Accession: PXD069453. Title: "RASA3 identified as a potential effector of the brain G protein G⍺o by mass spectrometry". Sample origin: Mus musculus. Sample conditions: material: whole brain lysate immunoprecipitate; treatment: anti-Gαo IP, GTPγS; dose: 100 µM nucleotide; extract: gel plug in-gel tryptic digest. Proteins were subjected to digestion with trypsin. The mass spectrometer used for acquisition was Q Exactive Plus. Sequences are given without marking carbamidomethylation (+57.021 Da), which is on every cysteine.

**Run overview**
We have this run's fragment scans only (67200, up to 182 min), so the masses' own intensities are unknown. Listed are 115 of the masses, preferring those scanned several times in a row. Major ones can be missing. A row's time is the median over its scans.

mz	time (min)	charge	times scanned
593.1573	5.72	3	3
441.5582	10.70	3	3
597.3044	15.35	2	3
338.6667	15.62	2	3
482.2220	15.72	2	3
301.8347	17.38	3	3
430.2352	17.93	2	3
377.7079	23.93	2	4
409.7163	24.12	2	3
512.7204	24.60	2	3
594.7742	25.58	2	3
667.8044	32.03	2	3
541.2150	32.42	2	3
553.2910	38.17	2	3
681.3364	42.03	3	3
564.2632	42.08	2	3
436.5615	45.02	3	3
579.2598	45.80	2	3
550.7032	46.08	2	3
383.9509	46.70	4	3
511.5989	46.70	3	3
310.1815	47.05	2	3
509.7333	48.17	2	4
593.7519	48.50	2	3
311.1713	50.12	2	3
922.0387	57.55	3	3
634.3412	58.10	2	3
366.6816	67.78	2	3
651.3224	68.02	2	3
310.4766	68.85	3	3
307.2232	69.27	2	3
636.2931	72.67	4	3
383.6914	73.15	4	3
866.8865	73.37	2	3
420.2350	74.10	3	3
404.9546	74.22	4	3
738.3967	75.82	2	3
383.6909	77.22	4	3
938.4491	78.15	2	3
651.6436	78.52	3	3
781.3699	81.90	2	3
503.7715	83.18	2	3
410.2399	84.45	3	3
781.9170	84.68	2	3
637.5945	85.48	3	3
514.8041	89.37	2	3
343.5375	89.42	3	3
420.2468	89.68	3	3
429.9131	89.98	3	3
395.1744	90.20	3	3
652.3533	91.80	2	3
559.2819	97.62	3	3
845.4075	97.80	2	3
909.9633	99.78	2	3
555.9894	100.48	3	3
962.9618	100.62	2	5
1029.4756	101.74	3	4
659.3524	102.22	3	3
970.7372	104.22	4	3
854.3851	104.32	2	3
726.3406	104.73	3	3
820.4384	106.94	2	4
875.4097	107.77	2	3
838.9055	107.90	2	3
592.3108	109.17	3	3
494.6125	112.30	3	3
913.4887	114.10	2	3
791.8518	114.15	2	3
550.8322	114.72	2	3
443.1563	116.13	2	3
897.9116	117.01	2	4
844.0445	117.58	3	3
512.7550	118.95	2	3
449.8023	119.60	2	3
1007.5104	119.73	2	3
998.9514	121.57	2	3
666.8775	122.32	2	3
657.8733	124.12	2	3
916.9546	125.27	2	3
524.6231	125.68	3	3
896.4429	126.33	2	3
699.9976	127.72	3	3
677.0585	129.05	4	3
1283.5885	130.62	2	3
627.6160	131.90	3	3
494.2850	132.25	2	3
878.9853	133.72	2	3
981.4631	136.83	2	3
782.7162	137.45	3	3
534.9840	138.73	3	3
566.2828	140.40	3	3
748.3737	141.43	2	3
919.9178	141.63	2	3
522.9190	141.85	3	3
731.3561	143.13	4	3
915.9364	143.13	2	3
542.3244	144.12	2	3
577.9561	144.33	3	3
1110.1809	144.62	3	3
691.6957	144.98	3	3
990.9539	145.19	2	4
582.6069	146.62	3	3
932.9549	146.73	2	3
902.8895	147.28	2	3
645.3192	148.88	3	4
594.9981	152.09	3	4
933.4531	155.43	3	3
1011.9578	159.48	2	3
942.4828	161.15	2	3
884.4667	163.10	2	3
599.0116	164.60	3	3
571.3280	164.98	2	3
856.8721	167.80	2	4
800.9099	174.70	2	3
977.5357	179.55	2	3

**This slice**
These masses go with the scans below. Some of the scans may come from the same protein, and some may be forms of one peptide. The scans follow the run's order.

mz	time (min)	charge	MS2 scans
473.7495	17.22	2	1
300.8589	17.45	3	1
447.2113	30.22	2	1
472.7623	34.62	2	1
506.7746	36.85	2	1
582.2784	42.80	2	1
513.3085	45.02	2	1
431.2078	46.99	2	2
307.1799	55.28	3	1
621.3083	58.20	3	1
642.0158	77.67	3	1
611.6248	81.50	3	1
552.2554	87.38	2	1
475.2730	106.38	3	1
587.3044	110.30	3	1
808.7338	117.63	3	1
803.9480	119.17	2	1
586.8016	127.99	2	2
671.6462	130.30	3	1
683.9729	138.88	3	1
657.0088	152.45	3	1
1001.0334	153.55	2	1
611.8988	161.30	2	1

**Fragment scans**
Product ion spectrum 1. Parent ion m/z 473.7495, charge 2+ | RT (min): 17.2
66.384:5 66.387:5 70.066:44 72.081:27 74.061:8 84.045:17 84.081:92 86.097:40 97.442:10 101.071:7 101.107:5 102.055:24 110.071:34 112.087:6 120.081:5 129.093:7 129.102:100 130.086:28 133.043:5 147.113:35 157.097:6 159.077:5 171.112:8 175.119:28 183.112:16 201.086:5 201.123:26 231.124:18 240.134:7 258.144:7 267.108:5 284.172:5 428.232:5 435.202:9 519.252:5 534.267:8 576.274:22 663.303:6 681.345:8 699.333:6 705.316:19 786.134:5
Fragment matches: {"y1": 147.113, "y3": 435.202, "y4": 534.267, "y5": 681.345, "y1-H2O": 129.102, "y1-NH3": 130.086, "y2-NH3": 258.144, "a1": 101.107, "Imm-V": 72.081, "Imm-Q-NH3": 84.045, "Imm-K-NH3": 84.081, "Imm-Q": 101.071, "Imm-H": 110.071, "Imm-F": 120.081, "Imm-C(cam)": 133.043}
Possible peptides:
* KHFVCQK (very strong)

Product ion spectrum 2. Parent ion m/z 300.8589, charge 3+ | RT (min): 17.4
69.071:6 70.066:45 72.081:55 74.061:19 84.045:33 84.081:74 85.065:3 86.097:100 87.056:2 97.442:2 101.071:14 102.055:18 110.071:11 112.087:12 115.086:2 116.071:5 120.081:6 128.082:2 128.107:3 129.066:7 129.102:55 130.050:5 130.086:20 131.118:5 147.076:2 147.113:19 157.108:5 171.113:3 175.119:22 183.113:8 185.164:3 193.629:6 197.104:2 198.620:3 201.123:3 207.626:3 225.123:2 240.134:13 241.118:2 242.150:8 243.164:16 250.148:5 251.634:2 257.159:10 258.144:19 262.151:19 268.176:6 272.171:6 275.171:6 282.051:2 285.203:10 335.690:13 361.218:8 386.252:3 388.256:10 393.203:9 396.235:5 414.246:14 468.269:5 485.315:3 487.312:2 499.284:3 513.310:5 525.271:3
Fragment matches: {"y1": 147.113, "y1^2+": 74.061, "y2": 275.171, "y3": 388.256, "b2": 285.203, "b3": 414.246, "b3^2+": 207.626, "b4": 513.310, "b4^2+": 257.159, "y1-H2O": 129.102, "y1-NH3": 130.086, "y2-NH3": 258.144, "b2-NH3": 268.176, "b3-H2O": 396.235, "b3-H2O^2+": 198.620, "a3": 386.252, "a4": 485.315, "Imm-V": 72.081, "Imm-E-H2O": 84.045, "Imm-K-NH3": 84.081, "Imm-L/I": 86.097, "Imm-Q": 101.071, "Imm-E": 102.055, "Imm-R-NH3": 112.087}
Possible peptides:
* RKEVLQK (strong)

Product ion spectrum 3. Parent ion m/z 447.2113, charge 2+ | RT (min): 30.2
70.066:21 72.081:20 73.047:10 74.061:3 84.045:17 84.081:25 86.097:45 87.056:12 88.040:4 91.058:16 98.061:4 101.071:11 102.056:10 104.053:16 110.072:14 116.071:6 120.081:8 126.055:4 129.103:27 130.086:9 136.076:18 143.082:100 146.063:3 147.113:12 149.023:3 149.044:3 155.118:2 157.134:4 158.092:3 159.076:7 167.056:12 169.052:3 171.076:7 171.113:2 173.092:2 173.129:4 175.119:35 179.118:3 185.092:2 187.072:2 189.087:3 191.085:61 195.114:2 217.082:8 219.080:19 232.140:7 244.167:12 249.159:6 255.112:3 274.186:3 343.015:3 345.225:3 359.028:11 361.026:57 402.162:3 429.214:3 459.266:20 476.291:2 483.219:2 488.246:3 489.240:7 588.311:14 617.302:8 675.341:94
Fragment matches: {"y1": 175.119, "y2": 274.186, "y3": 345.225, "y4": 459.266, "y5": 588.311, "y6": 675.341, "b2": 219.080, "y1-NH3": 158.092, "a2": 191.085, "SENA internal": 402.162, "Imm-V": 72.081, "Imm-E-H2O": 84.045, "Imm-N": 87.056, "Imm-E": 102.056, "Imm-M": 104.053}
Possible peptides:
* SMSENAVR (very strong)

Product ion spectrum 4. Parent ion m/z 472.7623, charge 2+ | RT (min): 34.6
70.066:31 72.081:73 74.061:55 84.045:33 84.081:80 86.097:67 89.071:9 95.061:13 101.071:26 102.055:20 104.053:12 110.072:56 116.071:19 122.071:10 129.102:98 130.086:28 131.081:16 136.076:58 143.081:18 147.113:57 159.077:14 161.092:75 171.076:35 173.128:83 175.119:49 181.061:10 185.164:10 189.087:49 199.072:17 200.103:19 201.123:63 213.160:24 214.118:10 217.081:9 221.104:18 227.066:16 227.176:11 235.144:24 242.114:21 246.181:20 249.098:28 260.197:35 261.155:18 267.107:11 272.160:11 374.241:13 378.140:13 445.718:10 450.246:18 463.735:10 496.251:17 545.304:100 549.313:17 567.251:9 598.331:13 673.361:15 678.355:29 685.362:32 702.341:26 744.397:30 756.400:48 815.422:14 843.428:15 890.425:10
Fragment matches: {"y1": 175.119, "y5": 545.304, "y6": 673.361, "y7": 744.397, "b2": 201.123, "b3": 272.160, "a2": 173.128, "Imm-P": 70.066, "Imm-T": 74.061, "Imm-Q-NH3": 84.045, "Imm-L/I": 86.097, "Imm-Q": 101.071}
Possible peptides:
* SLAQPATTR (very strong)

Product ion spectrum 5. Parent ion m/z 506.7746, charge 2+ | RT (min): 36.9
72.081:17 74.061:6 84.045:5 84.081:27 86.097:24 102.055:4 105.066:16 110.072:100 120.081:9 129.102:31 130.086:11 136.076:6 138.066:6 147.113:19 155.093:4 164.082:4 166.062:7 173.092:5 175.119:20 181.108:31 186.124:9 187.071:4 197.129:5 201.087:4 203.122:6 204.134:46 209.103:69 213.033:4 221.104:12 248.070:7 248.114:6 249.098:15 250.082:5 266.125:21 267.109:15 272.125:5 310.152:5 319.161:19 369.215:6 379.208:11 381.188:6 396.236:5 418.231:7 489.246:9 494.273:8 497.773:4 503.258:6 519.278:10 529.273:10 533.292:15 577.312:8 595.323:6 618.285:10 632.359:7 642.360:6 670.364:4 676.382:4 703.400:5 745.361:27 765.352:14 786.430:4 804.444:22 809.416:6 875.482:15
Fragment matches: {"y1": 147.113, "y2": 204.134, "y3": 319.161, "y4": 418.231, "y5": 519.278, "y6": 632.359, "y7": 703.400, "y8": 804.444, "y9": 875.482, "b2": 209.103, "b3": 310.152, "b4": 381.188, "b5": 494.273, "b6": 595.323, "b8": 809.416, "y1-H2O": 129.102, "y1-NH3": 130.086, "y2-H2O": 186.124, "y8-H2O": 786.430, "b6-H2O": 577.312, "b7-H2O": 676.382, "a2": 181.108, "precursor-H2O^2+": 497.773, "AT internal": 173.092, "VDG internal": 272.125, "Imm-V": 72.081, "Imm-T": 74.061, "Imm-K-NH3": 84.081, "Imm-L/I": 86.097, "Imm-H": 110.072}
Possible peptides:
* HATALTVDGK (very strong)

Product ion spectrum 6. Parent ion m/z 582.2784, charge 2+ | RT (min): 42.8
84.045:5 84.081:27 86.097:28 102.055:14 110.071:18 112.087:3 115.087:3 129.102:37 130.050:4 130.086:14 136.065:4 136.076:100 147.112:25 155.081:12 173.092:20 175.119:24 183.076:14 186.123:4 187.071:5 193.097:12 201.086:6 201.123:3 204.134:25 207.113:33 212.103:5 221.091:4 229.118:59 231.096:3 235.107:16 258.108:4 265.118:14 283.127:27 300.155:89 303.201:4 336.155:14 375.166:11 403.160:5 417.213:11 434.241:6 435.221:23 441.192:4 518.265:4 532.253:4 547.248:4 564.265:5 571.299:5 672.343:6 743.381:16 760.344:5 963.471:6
Fragment matches: {"y1": 147.112, "y2": 204.134, "y3": 303.201, "y4": 434.241, "y5": 571.299, "y6": 672.343, "y7": 743.381, "y9": 963.471, "b2": 201.086, "b3": 258.108, "y1-H2O": 129.102, "y1-NH3": 130.086, "y2-H2O": 186.123, "y4-NH3": 417.213, "b2-H2O": 183.076, "b4-H2O": 403.160, "a1": 102.055, "a2": 173.092, "YAT internal": 336.155, "ATHM internal": 441.192, "Imm-E-H2O": 84.045, "Imm-K-NH3": 84.081, "Imm-H": 110.071, "Imm-Y": 136.076}
Possible peptides:
* EAGYATHMVGK (very strong)

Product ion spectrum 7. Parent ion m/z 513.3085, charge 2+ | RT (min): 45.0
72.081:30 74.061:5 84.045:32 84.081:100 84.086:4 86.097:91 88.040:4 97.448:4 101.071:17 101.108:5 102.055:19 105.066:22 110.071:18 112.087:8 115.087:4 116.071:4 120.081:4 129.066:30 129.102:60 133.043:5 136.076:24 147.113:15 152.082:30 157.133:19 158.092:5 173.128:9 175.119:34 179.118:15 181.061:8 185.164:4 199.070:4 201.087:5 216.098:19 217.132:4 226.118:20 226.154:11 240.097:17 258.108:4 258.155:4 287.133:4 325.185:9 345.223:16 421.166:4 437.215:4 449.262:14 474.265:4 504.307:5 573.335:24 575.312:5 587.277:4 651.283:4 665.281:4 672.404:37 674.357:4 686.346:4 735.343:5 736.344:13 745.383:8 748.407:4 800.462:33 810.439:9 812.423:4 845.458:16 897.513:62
Fragment matches: {"y1": 175.119, "y3": 345.223, "y4": 474.265, "y5": 573.335, "y6": 672.404, "y7": 800.462, "y8": 897.513, "y8^2+": 449.262, "b2": 226.154, "y1-NH3": 158.092, "a1": 101.108, "precursor-H2O^2+": 504.307, "PQV internal": 325.185, "Imm-V": 72.081, "Imm-E-H2O": 84.045, "Imm-K-NH3": 84.081, "Imm-L/I": 86.097, "Imm-Q": 101.071, "Imm-E": 102.055, "Imm-R-NH3": 112.087}
Possible peptides:
* KPQVVEGLR (very strong)

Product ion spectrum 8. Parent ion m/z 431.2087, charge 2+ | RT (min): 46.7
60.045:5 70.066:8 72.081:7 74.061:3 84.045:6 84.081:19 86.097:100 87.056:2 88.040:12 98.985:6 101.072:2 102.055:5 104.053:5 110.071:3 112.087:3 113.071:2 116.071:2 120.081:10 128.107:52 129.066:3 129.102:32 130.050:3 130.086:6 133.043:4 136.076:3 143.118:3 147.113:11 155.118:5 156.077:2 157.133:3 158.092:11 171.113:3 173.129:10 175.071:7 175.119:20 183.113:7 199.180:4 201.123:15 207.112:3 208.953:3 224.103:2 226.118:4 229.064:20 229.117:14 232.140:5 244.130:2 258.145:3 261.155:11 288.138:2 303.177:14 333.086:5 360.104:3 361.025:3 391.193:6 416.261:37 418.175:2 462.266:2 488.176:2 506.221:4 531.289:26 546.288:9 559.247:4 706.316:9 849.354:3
Fragment matches: {"y1": 147.113, "y2": 261.155, "y5": 546.288, "y6": 706.316, "b4": 488.176, "y1-H2O": 129.102, "y1-NH3": 130.086, "y2-NH3": 244.130, "a1": 128.107, "a2": 288.138, "CDG internal": 333.086, "Imm-K-NH3": 84.081, "Imm-L/I": 86.097, "Imm-N": 87.056, "Imm-D": 88.040, "Imm-C(cam)": 133.043}
Possible peptides:
* (ac)-LCDGINK (moderate)

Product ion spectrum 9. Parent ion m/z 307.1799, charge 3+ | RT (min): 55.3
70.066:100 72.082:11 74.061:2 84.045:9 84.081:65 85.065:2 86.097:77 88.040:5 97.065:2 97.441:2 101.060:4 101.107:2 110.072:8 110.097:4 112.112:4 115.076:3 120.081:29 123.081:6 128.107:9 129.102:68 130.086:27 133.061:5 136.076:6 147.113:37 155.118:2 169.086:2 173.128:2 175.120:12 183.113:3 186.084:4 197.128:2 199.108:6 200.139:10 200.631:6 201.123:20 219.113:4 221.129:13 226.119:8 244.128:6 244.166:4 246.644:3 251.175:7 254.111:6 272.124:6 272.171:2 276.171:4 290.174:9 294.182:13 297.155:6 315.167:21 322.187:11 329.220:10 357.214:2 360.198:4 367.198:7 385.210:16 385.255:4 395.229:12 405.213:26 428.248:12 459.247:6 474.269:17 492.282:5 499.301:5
Fragment matches: {"y1": 147.113, "y1^2+": 74.061, "y2": 294.182, "y3": 395.229, "y4": 492.282, "y4^2+": 246.644, "b2": 200.139, "b3": 315.167, "b4": 428.248, "y1-H2O": 129.102, "y1-NH3": 130.086, "y2-H2O": 276.171, "y4-H2O": 474.269, "b2-NH3": 183.113, "b3-H2O": 297.155, "PT internal": 199.108, "KD internal": 244.128, "KDL internal": 357.214, "Imm-P": 70.066, "Imm-K-NH3": 84.081, "Imm-L/I": 86.097, "Imm-D": 88.040, "Imm-K": 101.107, "Imm-F": 120.081}
Possible peptides:
* AKDLPTFK (very strong)

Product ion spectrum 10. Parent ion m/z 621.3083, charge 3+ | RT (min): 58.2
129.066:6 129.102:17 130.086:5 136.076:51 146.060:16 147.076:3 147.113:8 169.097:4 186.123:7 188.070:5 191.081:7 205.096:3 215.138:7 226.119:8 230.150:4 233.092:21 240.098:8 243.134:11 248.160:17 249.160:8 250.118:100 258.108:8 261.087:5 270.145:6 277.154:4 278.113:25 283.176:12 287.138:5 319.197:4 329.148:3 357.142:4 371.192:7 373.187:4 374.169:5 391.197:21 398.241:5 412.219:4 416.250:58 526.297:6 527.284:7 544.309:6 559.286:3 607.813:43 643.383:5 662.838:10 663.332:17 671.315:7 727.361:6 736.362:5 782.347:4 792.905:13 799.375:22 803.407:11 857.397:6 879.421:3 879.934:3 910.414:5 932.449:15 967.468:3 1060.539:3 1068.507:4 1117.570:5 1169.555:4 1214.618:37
Fragment matches: {"y1": 147.113, "y2": 248.160, "y3": 319.197, "y4": 416.250, "y5": 544.309, "y7": 803.407, "y8": 932.449, "y9": 1060.539, "y10": 1117.570, "y10^2+": 559.286, "y11": 1214.618, "y11^2+": 607.813, "y13^2+": 736.362, "y14^2+": 792.905, "b2": 278.113, "b3": 391.197, "y1-H2O": 129.102, "y1-NH3": 130.086, "y2-H2O": 230.150, "y4-H2O": 398.241, "y5-H2O": 526.297, "y5-NH3": 527.284, "y12-H2O^2+": 662.838, "y12-NH3^2+": 663.332, "y13-H2O^2+": 727.361, "b2-NH3": 261.087, "b3-H2O": 373.187, "b3-NH3": 374.169, "b14-NH3^2+": 799.375, "a2": 250.118, "PA internal": 169.097, "GK internal": 186.123, "LE-CO internal": 215.138, "QP internal": 226.119, "EQ-H2O internal": 240.098, "LE internal": 243.134, "YL-CO internal": 249.160, "EQ internal": 258.108, "PAT internal": 270.145, "YL internal": 277.154, "PGK internal": 283.176, "LEQ internal": 371.192, "PGKE internal": 412.219, "PGKECV internal": 671.315, "Imm-Y": 136.076}
Possible peptides:
* NYLEQPGKECVQPATK (very strong)

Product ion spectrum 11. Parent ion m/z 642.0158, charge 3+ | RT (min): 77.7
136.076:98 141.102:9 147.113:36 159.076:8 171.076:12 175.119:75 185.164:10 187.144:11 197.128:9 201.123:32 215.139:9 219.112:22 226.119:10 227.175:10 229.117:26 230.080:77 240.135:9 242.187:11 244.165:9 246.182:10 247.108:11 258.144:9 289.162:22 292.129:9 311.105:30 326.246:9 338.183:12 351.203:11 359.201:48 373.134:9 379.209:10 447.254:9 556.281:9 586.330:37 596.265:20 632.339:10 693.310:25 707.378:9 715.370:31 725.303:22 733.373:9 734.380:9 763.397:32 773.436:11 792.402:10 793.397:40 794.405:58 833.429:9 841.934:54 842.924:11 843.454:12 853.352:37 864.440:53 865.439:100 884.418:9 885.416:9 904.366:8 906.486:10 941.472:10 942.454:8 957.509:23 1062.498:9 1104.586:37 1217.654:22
Fragment matches: {"y1": 175.119, "y3": 359.201, "y5": 586.330, "y6": 715.370, "y7": 843.454, "y8": 957.509, "y9": 1104.586, "y10": 1217.654, "y13^2+": 792.402, "y14^2+": 841.934, "b2": 242.187, "b6": 707.378, "y14-NH3^2+": 833.429}
Possible peptides:
* IKVDNHLFNKENLPSR (very strong)

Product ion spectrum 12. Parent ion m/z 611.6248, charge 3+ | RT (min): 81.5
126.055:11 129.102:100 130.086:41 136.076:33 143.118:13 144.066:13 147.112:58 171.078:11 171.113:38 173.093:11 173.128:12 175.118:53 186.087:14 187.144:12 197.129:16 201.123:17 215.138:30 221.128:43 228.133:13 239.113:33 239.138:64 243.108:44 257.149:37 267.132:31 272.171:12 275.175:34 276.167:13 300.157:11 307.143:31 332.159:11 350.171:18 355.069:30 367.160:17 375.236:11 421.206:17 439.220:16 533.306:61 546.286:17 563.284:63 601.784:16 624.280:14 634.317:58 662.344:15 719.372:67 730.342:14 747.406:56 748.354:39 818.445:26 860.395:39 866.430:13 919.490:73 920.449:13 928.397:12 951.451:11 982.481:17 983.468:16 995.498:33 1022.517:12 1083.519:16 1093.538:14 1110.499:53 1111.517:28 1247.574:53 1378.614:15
Fragment matches: {"y1": 175.118, "y2": 276.167, "y3": 375.236, "y5": 533.306, "y6": 662.344, "y7": 719.372, "y8": 866.430, "y9": 995.498, "y10": 1110.499, "y11": 1247.574, "y11^2+": 624.280, "y12": 1378.614, "y16^2+": 860.395, "b2": 171.113, "b3": 228.133, "y13-H2O^2+": 730.342, "a2": 143.118, "GGQ internal": 243.108}
Possible peptides:
* LGGQVMHDEFGEGTVTR (very strong)

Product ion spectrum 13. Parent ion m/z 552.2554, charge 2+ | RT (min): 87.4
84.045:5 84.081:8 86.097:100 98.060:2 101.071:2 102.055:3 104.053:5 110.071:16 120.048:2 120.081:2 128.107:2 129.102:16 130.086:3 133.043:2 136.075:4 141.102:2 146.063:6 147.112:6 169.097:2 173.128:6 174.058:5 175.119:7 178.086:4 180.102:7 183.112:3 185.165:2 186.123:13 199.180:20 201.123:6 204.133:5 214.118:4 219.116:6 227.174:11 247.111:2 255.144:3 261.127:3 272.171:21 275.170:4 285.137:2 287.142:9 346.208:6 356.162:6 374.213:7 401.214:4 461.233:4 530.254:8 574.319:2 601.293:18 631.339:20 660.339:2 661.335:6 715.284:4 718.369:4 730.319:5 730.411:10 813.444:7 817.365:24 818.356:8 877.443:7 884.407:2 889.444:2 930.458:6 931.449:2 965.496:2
Fragment matches: {"y1": 175.119, "y2": 272.171, "y3": 401.214, "y4": 530.254, "y5": 601.293, "y7": 817.365, "y8": 930.458, "b1": 174.058, "b2": 287.142, "y2-NH3": 255.144, "b3-H2O": 356.162, "a1": 146.063, "LS-CO internal": 173.128, "LS-H2O internal": 183.112, "LS internal": 201.123, "Imm-E-H2O": 84.045, "Imm-L/I": 86.097, "Imm-E": 102.055, "Imm-M": 104.053}
Possible peptides:
* (ac)-MLSEAEEPR (very strong)

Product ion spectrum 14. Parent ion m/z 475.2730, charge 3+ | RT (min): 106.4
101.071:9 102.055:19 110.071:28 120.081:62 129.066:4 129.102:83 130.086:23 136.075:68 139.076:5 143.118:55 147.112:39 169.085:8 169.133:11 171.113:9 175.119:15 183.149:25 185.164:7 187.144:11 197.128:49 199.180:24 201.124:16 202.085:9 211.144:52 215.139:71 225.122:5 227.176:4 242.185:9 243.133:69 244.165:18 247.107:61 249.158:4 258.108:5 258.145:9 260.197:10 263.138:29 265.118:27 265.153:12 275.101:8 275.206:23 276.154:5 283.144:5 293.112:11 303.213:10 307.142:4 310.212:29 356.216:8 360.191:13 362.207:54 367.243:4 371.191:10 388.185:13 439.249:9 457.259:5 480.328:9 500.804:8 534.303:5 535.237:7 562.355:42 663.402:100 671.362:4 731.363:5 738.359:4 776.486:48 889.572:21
Fragment matches: {"y1": 147.112, "y2": 275.206, "y5": 562.355, "y6": 663.402, "y7": 776.486, "y8": 889.572, "b2": 293.112, "b4": 535.237, "y1-H2O": 129.102, "y1-NH3": 130.086, "y9-H2O^2+": 500.804, "b2-H2O": 275.101, "b3-H2O": 388.185, "a1": 102.055, "a2": 265.118, "IEI internal": 356.216, "Imm-Y": 136.075}
Possible peptides:
* EYIEIITSSIKK (very strong)

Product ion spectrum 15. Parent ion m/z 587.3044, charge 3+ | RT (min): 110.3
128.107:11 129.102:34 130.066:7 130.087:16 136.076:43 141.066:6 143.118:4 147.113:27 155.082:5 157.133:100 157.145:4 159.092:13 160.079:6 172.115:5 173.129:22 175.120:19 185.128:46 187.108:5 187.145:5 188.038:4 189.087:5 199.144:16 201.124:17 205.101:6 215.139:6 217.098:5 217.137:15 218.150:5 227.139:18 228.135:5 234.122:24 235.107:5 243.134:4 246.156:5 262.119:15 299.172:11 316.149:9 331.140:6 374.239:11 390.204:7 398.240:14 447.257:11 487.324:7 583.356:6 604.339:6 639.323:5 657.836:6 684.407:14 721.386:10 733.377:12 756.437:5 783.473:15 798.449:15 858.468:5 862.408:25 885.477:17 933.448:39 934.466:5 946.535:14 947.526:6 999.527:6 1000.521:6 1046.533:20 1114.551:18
Fragment matches: {"y1": 147.113, "y3": 374.239, "y4": 487.324, "y7": 798.449, "y8": 885.477, "y9": 999.527, "y10": 1114.551, "y12^2+": 657.836, "b2": 185.128, "b3": 299.172, "y1-H2O": 129.102, "y1-NH3": 130.087, "a2": 157.133, "SLD internal": 316.149}
Possible peptides:
* ALNFSLDNSSSHLNLK (very strong)

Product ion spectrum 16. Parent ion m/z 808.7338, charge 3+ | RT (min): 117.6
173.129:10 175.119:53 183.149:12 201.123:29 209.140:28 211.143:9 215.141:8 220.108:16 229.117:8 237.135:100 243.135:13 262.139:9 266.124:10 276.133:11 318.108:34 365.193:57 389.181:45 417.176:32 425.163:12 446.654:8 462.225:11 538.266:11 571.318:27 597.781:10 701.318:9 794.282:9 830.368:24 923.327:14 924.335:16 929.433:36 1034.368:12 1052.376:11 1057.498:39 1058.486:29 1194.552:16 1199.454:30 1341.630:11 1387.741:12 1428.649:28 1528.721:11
Fragment matches: {"y1": 175.119, "y4": 538.266, "y5": 701.318, "y6": 830.368, "y7": 929.433, "y8": 1057.498, "y9": 1194.552, "y9^2+": 597.781, "y10": 1341.630, "y11": 1428.649, "b2": 237.135, "b3": 365.193, "a2": 209.140, "TV-CO internal": 173.129, "TV internal": 201.123, "VE internal": 229.117, "HQ internal": 266.124}
Possible peptides:
* VHQLAM(ox)TVVSFHQVEYTFDR as its M+1 isotope (very strong)

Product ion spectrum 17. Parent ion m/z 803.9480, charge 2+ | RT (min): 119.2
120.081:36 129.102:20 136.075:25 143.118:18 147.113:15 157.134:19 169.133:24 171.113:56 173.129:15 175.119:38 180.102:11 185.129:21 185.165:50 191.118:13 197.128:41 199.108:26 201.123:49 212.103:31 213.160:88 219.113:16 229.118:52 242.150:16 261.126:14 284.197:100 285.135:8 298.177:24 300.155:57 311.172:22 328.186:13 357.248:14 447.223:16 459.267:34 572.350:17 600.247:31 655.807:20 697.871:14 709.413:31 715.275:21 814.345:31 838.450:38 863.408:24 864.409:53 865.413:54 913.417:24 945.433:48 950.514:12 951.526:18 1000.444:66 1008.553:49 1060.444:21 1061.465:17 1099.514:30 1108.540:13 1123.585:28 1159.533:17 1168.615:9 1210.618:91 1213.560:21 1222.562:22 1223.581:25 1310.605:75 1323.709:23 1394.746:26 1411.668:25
Fragment matches: {"y1": 175.119, "y4": 459.267, "y5": 572.350, "y6": 709.413, "y7": 838.450, "y8": 951.526, "y9": 1008.553, "y10": 1123.585, "y11": 1210.618, "y12": 1323.709, "y13": 1394.746, "y13^2+": 697.871, "b2": 213.160, "b3": 284.197, "a2": 185.165, "GIE internal": 300.155}
Possible peptides:
* VLAISDGIEHIGNLR (very strong)

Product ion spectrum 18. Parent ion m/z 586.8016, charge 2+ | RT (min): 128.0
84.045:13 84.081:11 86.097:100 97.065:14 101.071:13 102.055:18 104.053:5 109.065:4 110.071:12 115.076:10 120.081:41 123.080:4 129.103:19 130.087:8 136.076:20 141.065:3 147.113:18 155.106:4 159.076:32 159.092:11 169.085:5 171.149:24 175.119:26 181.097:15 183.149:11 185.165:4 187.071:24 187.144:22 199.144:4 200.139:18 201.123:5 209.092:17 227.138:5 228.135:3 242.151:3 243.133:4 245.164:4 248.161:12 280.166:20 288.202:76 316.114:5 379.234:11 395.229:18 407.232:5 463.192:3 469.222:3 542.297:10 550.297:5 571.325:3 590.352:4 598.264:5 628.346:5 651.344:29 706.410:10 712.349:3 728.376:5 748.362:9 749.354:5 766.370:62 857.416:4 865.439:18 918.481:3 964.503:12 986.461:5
Fragment matches: {"y1": 175.119, "y2": 288.202, "y4": 550.297, "y5": 651.344, "y6": 766.370, "y7": 865.439, "y8": 964.503, "b2": 209.092, "b4": 407.232, "y6-H2O": 748.362, "a1": 84.045, "a2": 181.097, "a3": 280.166, "a4": 379.234, "VV-CO internal": 171.149, "VV internal": 199.144, "Imm-L/I": 86.097, "Imm-Q": 101.071, "Imm-F": 120.081}
Possible peptides:
* (pyro)-QPVVDTFDIR (very strong)
Further peaks fit a co-eluting peptide: DAEEWFFTK, charge 2, m/z 586.77; its peaks: y1 147.113, b2 187.071, y2 248.161, b3 316.114, y3 395.229, y4 542.297, y5 728.376, y6 857.416, y7 986.461

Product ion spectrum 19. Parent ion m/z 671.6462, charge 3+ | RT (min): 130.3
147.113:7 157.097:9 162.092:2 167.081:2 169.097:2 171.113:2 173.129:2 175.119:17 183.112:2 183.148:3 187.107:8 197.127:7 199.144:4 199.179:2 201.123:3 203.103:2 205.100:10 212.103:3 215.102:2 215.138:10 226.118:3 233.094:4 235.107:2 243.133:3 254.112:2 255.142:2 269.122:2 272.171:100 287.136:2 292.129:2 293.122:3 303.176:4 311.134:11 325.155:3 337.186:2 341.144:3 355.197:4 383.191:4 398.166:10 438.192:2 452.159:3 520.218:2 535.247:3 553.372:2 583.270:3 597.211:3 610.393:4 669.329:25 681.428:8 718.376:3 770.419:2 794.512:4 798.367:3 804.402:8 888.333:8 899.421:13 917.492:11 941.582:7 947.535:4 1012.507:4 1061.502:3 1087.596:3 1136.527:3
Fragment matches: {"y1": 175.119, "y2": 272.171, "y6": 669.329, "y7": 798.367, "y8": 899.421, "y9": 1012.507, "b2": 233.094, "b5": 597.211, "b7": 888.333, "y2-NH3": 255.142, "a2": 205.100, "LT-H2O internal": 197.127, "PN internal": 212.103, "LT internal": 215.138, "YQ internal": 292.129, "EPN internal": 341.144, "PNAD internal": 398.166, "CYQ internal": 452.159}
Possible peptides:
* TMGFCYQILTEPNADPR (very strong)

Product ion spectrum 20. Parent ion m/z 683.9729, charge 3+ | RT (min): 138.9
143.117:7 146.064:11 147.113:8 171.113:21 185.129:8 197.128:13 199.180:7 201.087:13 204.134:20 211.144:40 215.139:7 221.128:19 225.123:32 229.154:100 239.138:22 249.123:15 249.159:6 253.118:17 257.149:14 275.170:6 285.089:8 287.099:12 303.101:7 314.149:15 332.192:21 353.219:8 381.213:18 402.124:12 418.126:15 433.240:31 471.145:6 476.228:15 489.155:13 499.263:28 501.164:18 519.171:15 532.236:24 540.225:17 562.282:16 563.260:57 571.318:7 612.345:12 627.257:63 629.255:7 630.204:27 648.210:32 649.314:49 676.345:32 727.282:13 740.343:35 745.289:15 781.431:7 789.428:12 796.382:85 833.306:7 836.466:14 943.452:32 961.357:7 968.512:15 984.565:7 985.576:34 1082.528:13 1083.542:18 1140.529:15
Fragment matches: -
Possible peptides: unknown

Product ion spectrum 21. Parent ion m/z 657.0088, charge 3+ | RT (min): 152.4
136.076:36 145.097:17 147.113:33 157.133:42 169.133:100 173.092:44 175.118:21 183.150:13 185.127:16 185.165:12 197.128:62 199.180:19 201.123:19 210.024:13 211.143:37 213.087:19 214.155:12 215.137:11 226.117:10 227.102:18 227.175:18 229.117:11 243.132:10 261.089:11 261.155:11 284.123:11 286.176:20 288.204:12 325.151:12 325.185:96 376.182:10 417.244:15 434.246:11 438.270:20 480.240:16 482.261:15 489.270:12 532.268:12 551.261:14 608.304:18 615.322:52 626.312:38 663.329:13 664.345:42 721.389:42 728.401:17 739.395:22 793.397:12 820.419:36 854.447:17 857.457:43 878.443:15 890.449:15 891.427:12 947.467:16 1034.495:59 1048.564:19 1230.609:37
Fragment matches: {"y1": 147.113, "y4": 480.240, "y5": 551.261, "y6": 664.345, "y7": 793.397, "y8": 890.449, "y9": 947.467, "y10": 1034.495, "y12": 1230.609, "b6": 626.312, "b7": 739.395, "b2-H2O": 213.087, "b3-H2O": 284.123, "b6-H2O": 608.304, "b7-H2O": 721.389, "PVQ internal": 325.185, "PVQL internal": 438.270, "PELAA internal": 482.261}
Possible peptides:
* ETAPVQLPVSGPELAAMMK (very strong)

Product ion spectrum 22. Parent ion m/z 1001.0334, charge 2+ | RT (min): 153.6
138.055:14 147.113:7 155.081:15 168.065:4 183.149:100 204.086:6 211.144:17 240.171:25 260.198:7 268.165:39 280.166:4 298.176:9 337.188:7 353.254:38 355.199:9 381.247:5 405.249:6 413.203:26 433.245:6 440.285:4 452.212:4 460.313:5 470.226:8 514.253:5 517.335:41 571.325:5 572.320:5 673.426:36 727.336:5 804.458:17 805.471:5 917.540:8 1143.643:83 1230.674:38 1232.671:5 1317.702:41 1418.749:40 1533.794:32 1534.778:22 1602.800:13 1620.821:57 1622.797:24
Fragment matches: {"y1": 147.113, "y2": 260.198, "y4": 460.313, "y5": 517.335, "y7": 673.426, "y8": 804.458, "y9": 917.540, "y11": 1143.643, "y11^2+": 572.320, "y12": 1230.674, "y13": 1317.702, "y14": 1418.749, "y15": 1533.794, "y16": 1620.821, "b3": 268.165, "b4": 381.247, "y16-H2O": 1602.800, "a3": 240.171, "a4": 353.254, "GP internal": 155.081, "PI-CO internal": 183.149, "PI internal": 211.144, "PIS-H2O internal": 280.166, "PIS internal": 298.176, "GPIS internal": 355.199, "PISD internal": 413.203, "PISDT internal": 514.253}
Possible peptides:
* IGPISDTSSPELMGVGSLLK (very strong)

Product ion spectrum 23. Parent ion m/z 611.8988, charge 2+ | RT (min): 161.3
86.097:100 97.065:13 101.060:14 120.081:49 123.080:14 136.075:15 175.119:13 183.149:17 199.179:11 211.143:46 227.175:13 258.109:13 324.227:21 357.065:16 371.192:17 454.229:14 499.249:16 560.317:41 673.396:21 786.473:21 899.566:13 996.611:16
Fragment matches: {"y1": 175.119, "y6": 560.317, "y7": 673.396, "y8": 786.473, "y9": 899.566, "y10": 996.611, "b2": 227.175, "b3": 324.227, "a2": 199.179, "LP-CO internal": 183.149, "LP internal": 211.143, "Imm-L/I": 86.097}
Possible peptides:
* LLPLLLGLASGR (very strong)

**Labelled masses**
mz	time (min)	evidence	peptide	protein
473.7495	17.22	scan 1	KHFVCQK	Pip4k2b
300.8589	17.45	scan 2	RKEVLQK	Ipo7 (or a close relative)
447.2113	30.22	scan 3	SMSENAVR	Mff
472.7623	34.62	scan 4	SLAQPATTR	Mtss2
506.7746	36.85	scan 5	HATALTVDGK	Herc2
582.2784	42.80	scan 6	EAGYATHMVGK	Arsb
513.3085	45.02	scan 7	KPQVVEGLR	Herc2
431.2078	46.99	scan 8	(ac)-LCDGINK (uncertain)	Tnfaip8 (or a close relative), if the peptide is right
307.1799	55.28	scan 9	AKDLPTFK	Pip4k2b
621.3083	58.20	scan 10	NYLEQPGKECVQPATK	Atp2a2
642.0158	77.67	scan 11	IKVDNHLFNKENLPSR	Pip4k2b
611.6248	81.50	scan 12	LGGQVMHDEFGEGTVTR	Herc2
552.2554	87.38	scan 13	(ac)-MLSEAEEPR	Tnfaip8
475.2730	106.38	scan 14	EYIEIITSSIKK	Brk1
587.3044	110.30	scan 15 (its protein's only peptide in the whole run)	ALNFSLDNSSSHLNLK	Fsd1l (rests on one peptide)
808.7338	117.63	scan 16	VHQLAM(ox)TVVSFHQVEYTFDR as its M+1 isotope	Tnfaip8
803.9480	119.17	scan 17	VLAISDGIEHIGNLR	Slc6a11
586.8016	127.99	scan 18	(pyro)-QPVVDTFDIR	Carm1
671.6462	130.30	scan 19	TMGFCYQILTEPNADPR	Ipo7
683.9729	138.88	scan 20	unassigned	-
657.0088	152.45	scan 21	ETAPVQLPVSGPELAAMMK	Herc2
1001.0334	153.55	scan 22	IGPISDTSSPELMGVGSLLK	Herc2
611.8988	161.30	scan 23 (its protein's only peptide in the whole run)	LLPLLLGLASGR	Ap5b1 (rests on one peptide)

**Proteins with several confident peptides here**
- Scans 1, 9 and 11: 3 peptides of Phosphatidylinositol 5-phosphate 4-kinase type-2 beta (Pip4k2b, Q80XI4). These scans cover residues 26-32, 77-92 and 232-239 of its 416 residues.
- Scans 2 and 19: 2 peptides of Importin-7 (Ipo7, Q9EPL8). These scans cover residues 404-427 of its 1038 residues. 1 of the peptides could also come from a close relative.
- Scans 5, 7, 12, 21 and 22: 5 peptides of E3 ubiquitin-protein ligase HERC2 (Herc2, Q4U2R1). These scans cover residues 1072-1091, 1851-1869, 2220-2236, 3059-3068 and 3248-3256 of its 4836 residues.
- Scans 13 and 16: 2 peptides of Tumor necrosis factor alpha-induced protein 8 (Tnfaip8, Q921Z5). These scans cover residues 1-9 and 106-125 of its 198 residues. Scan 8 may belong here too.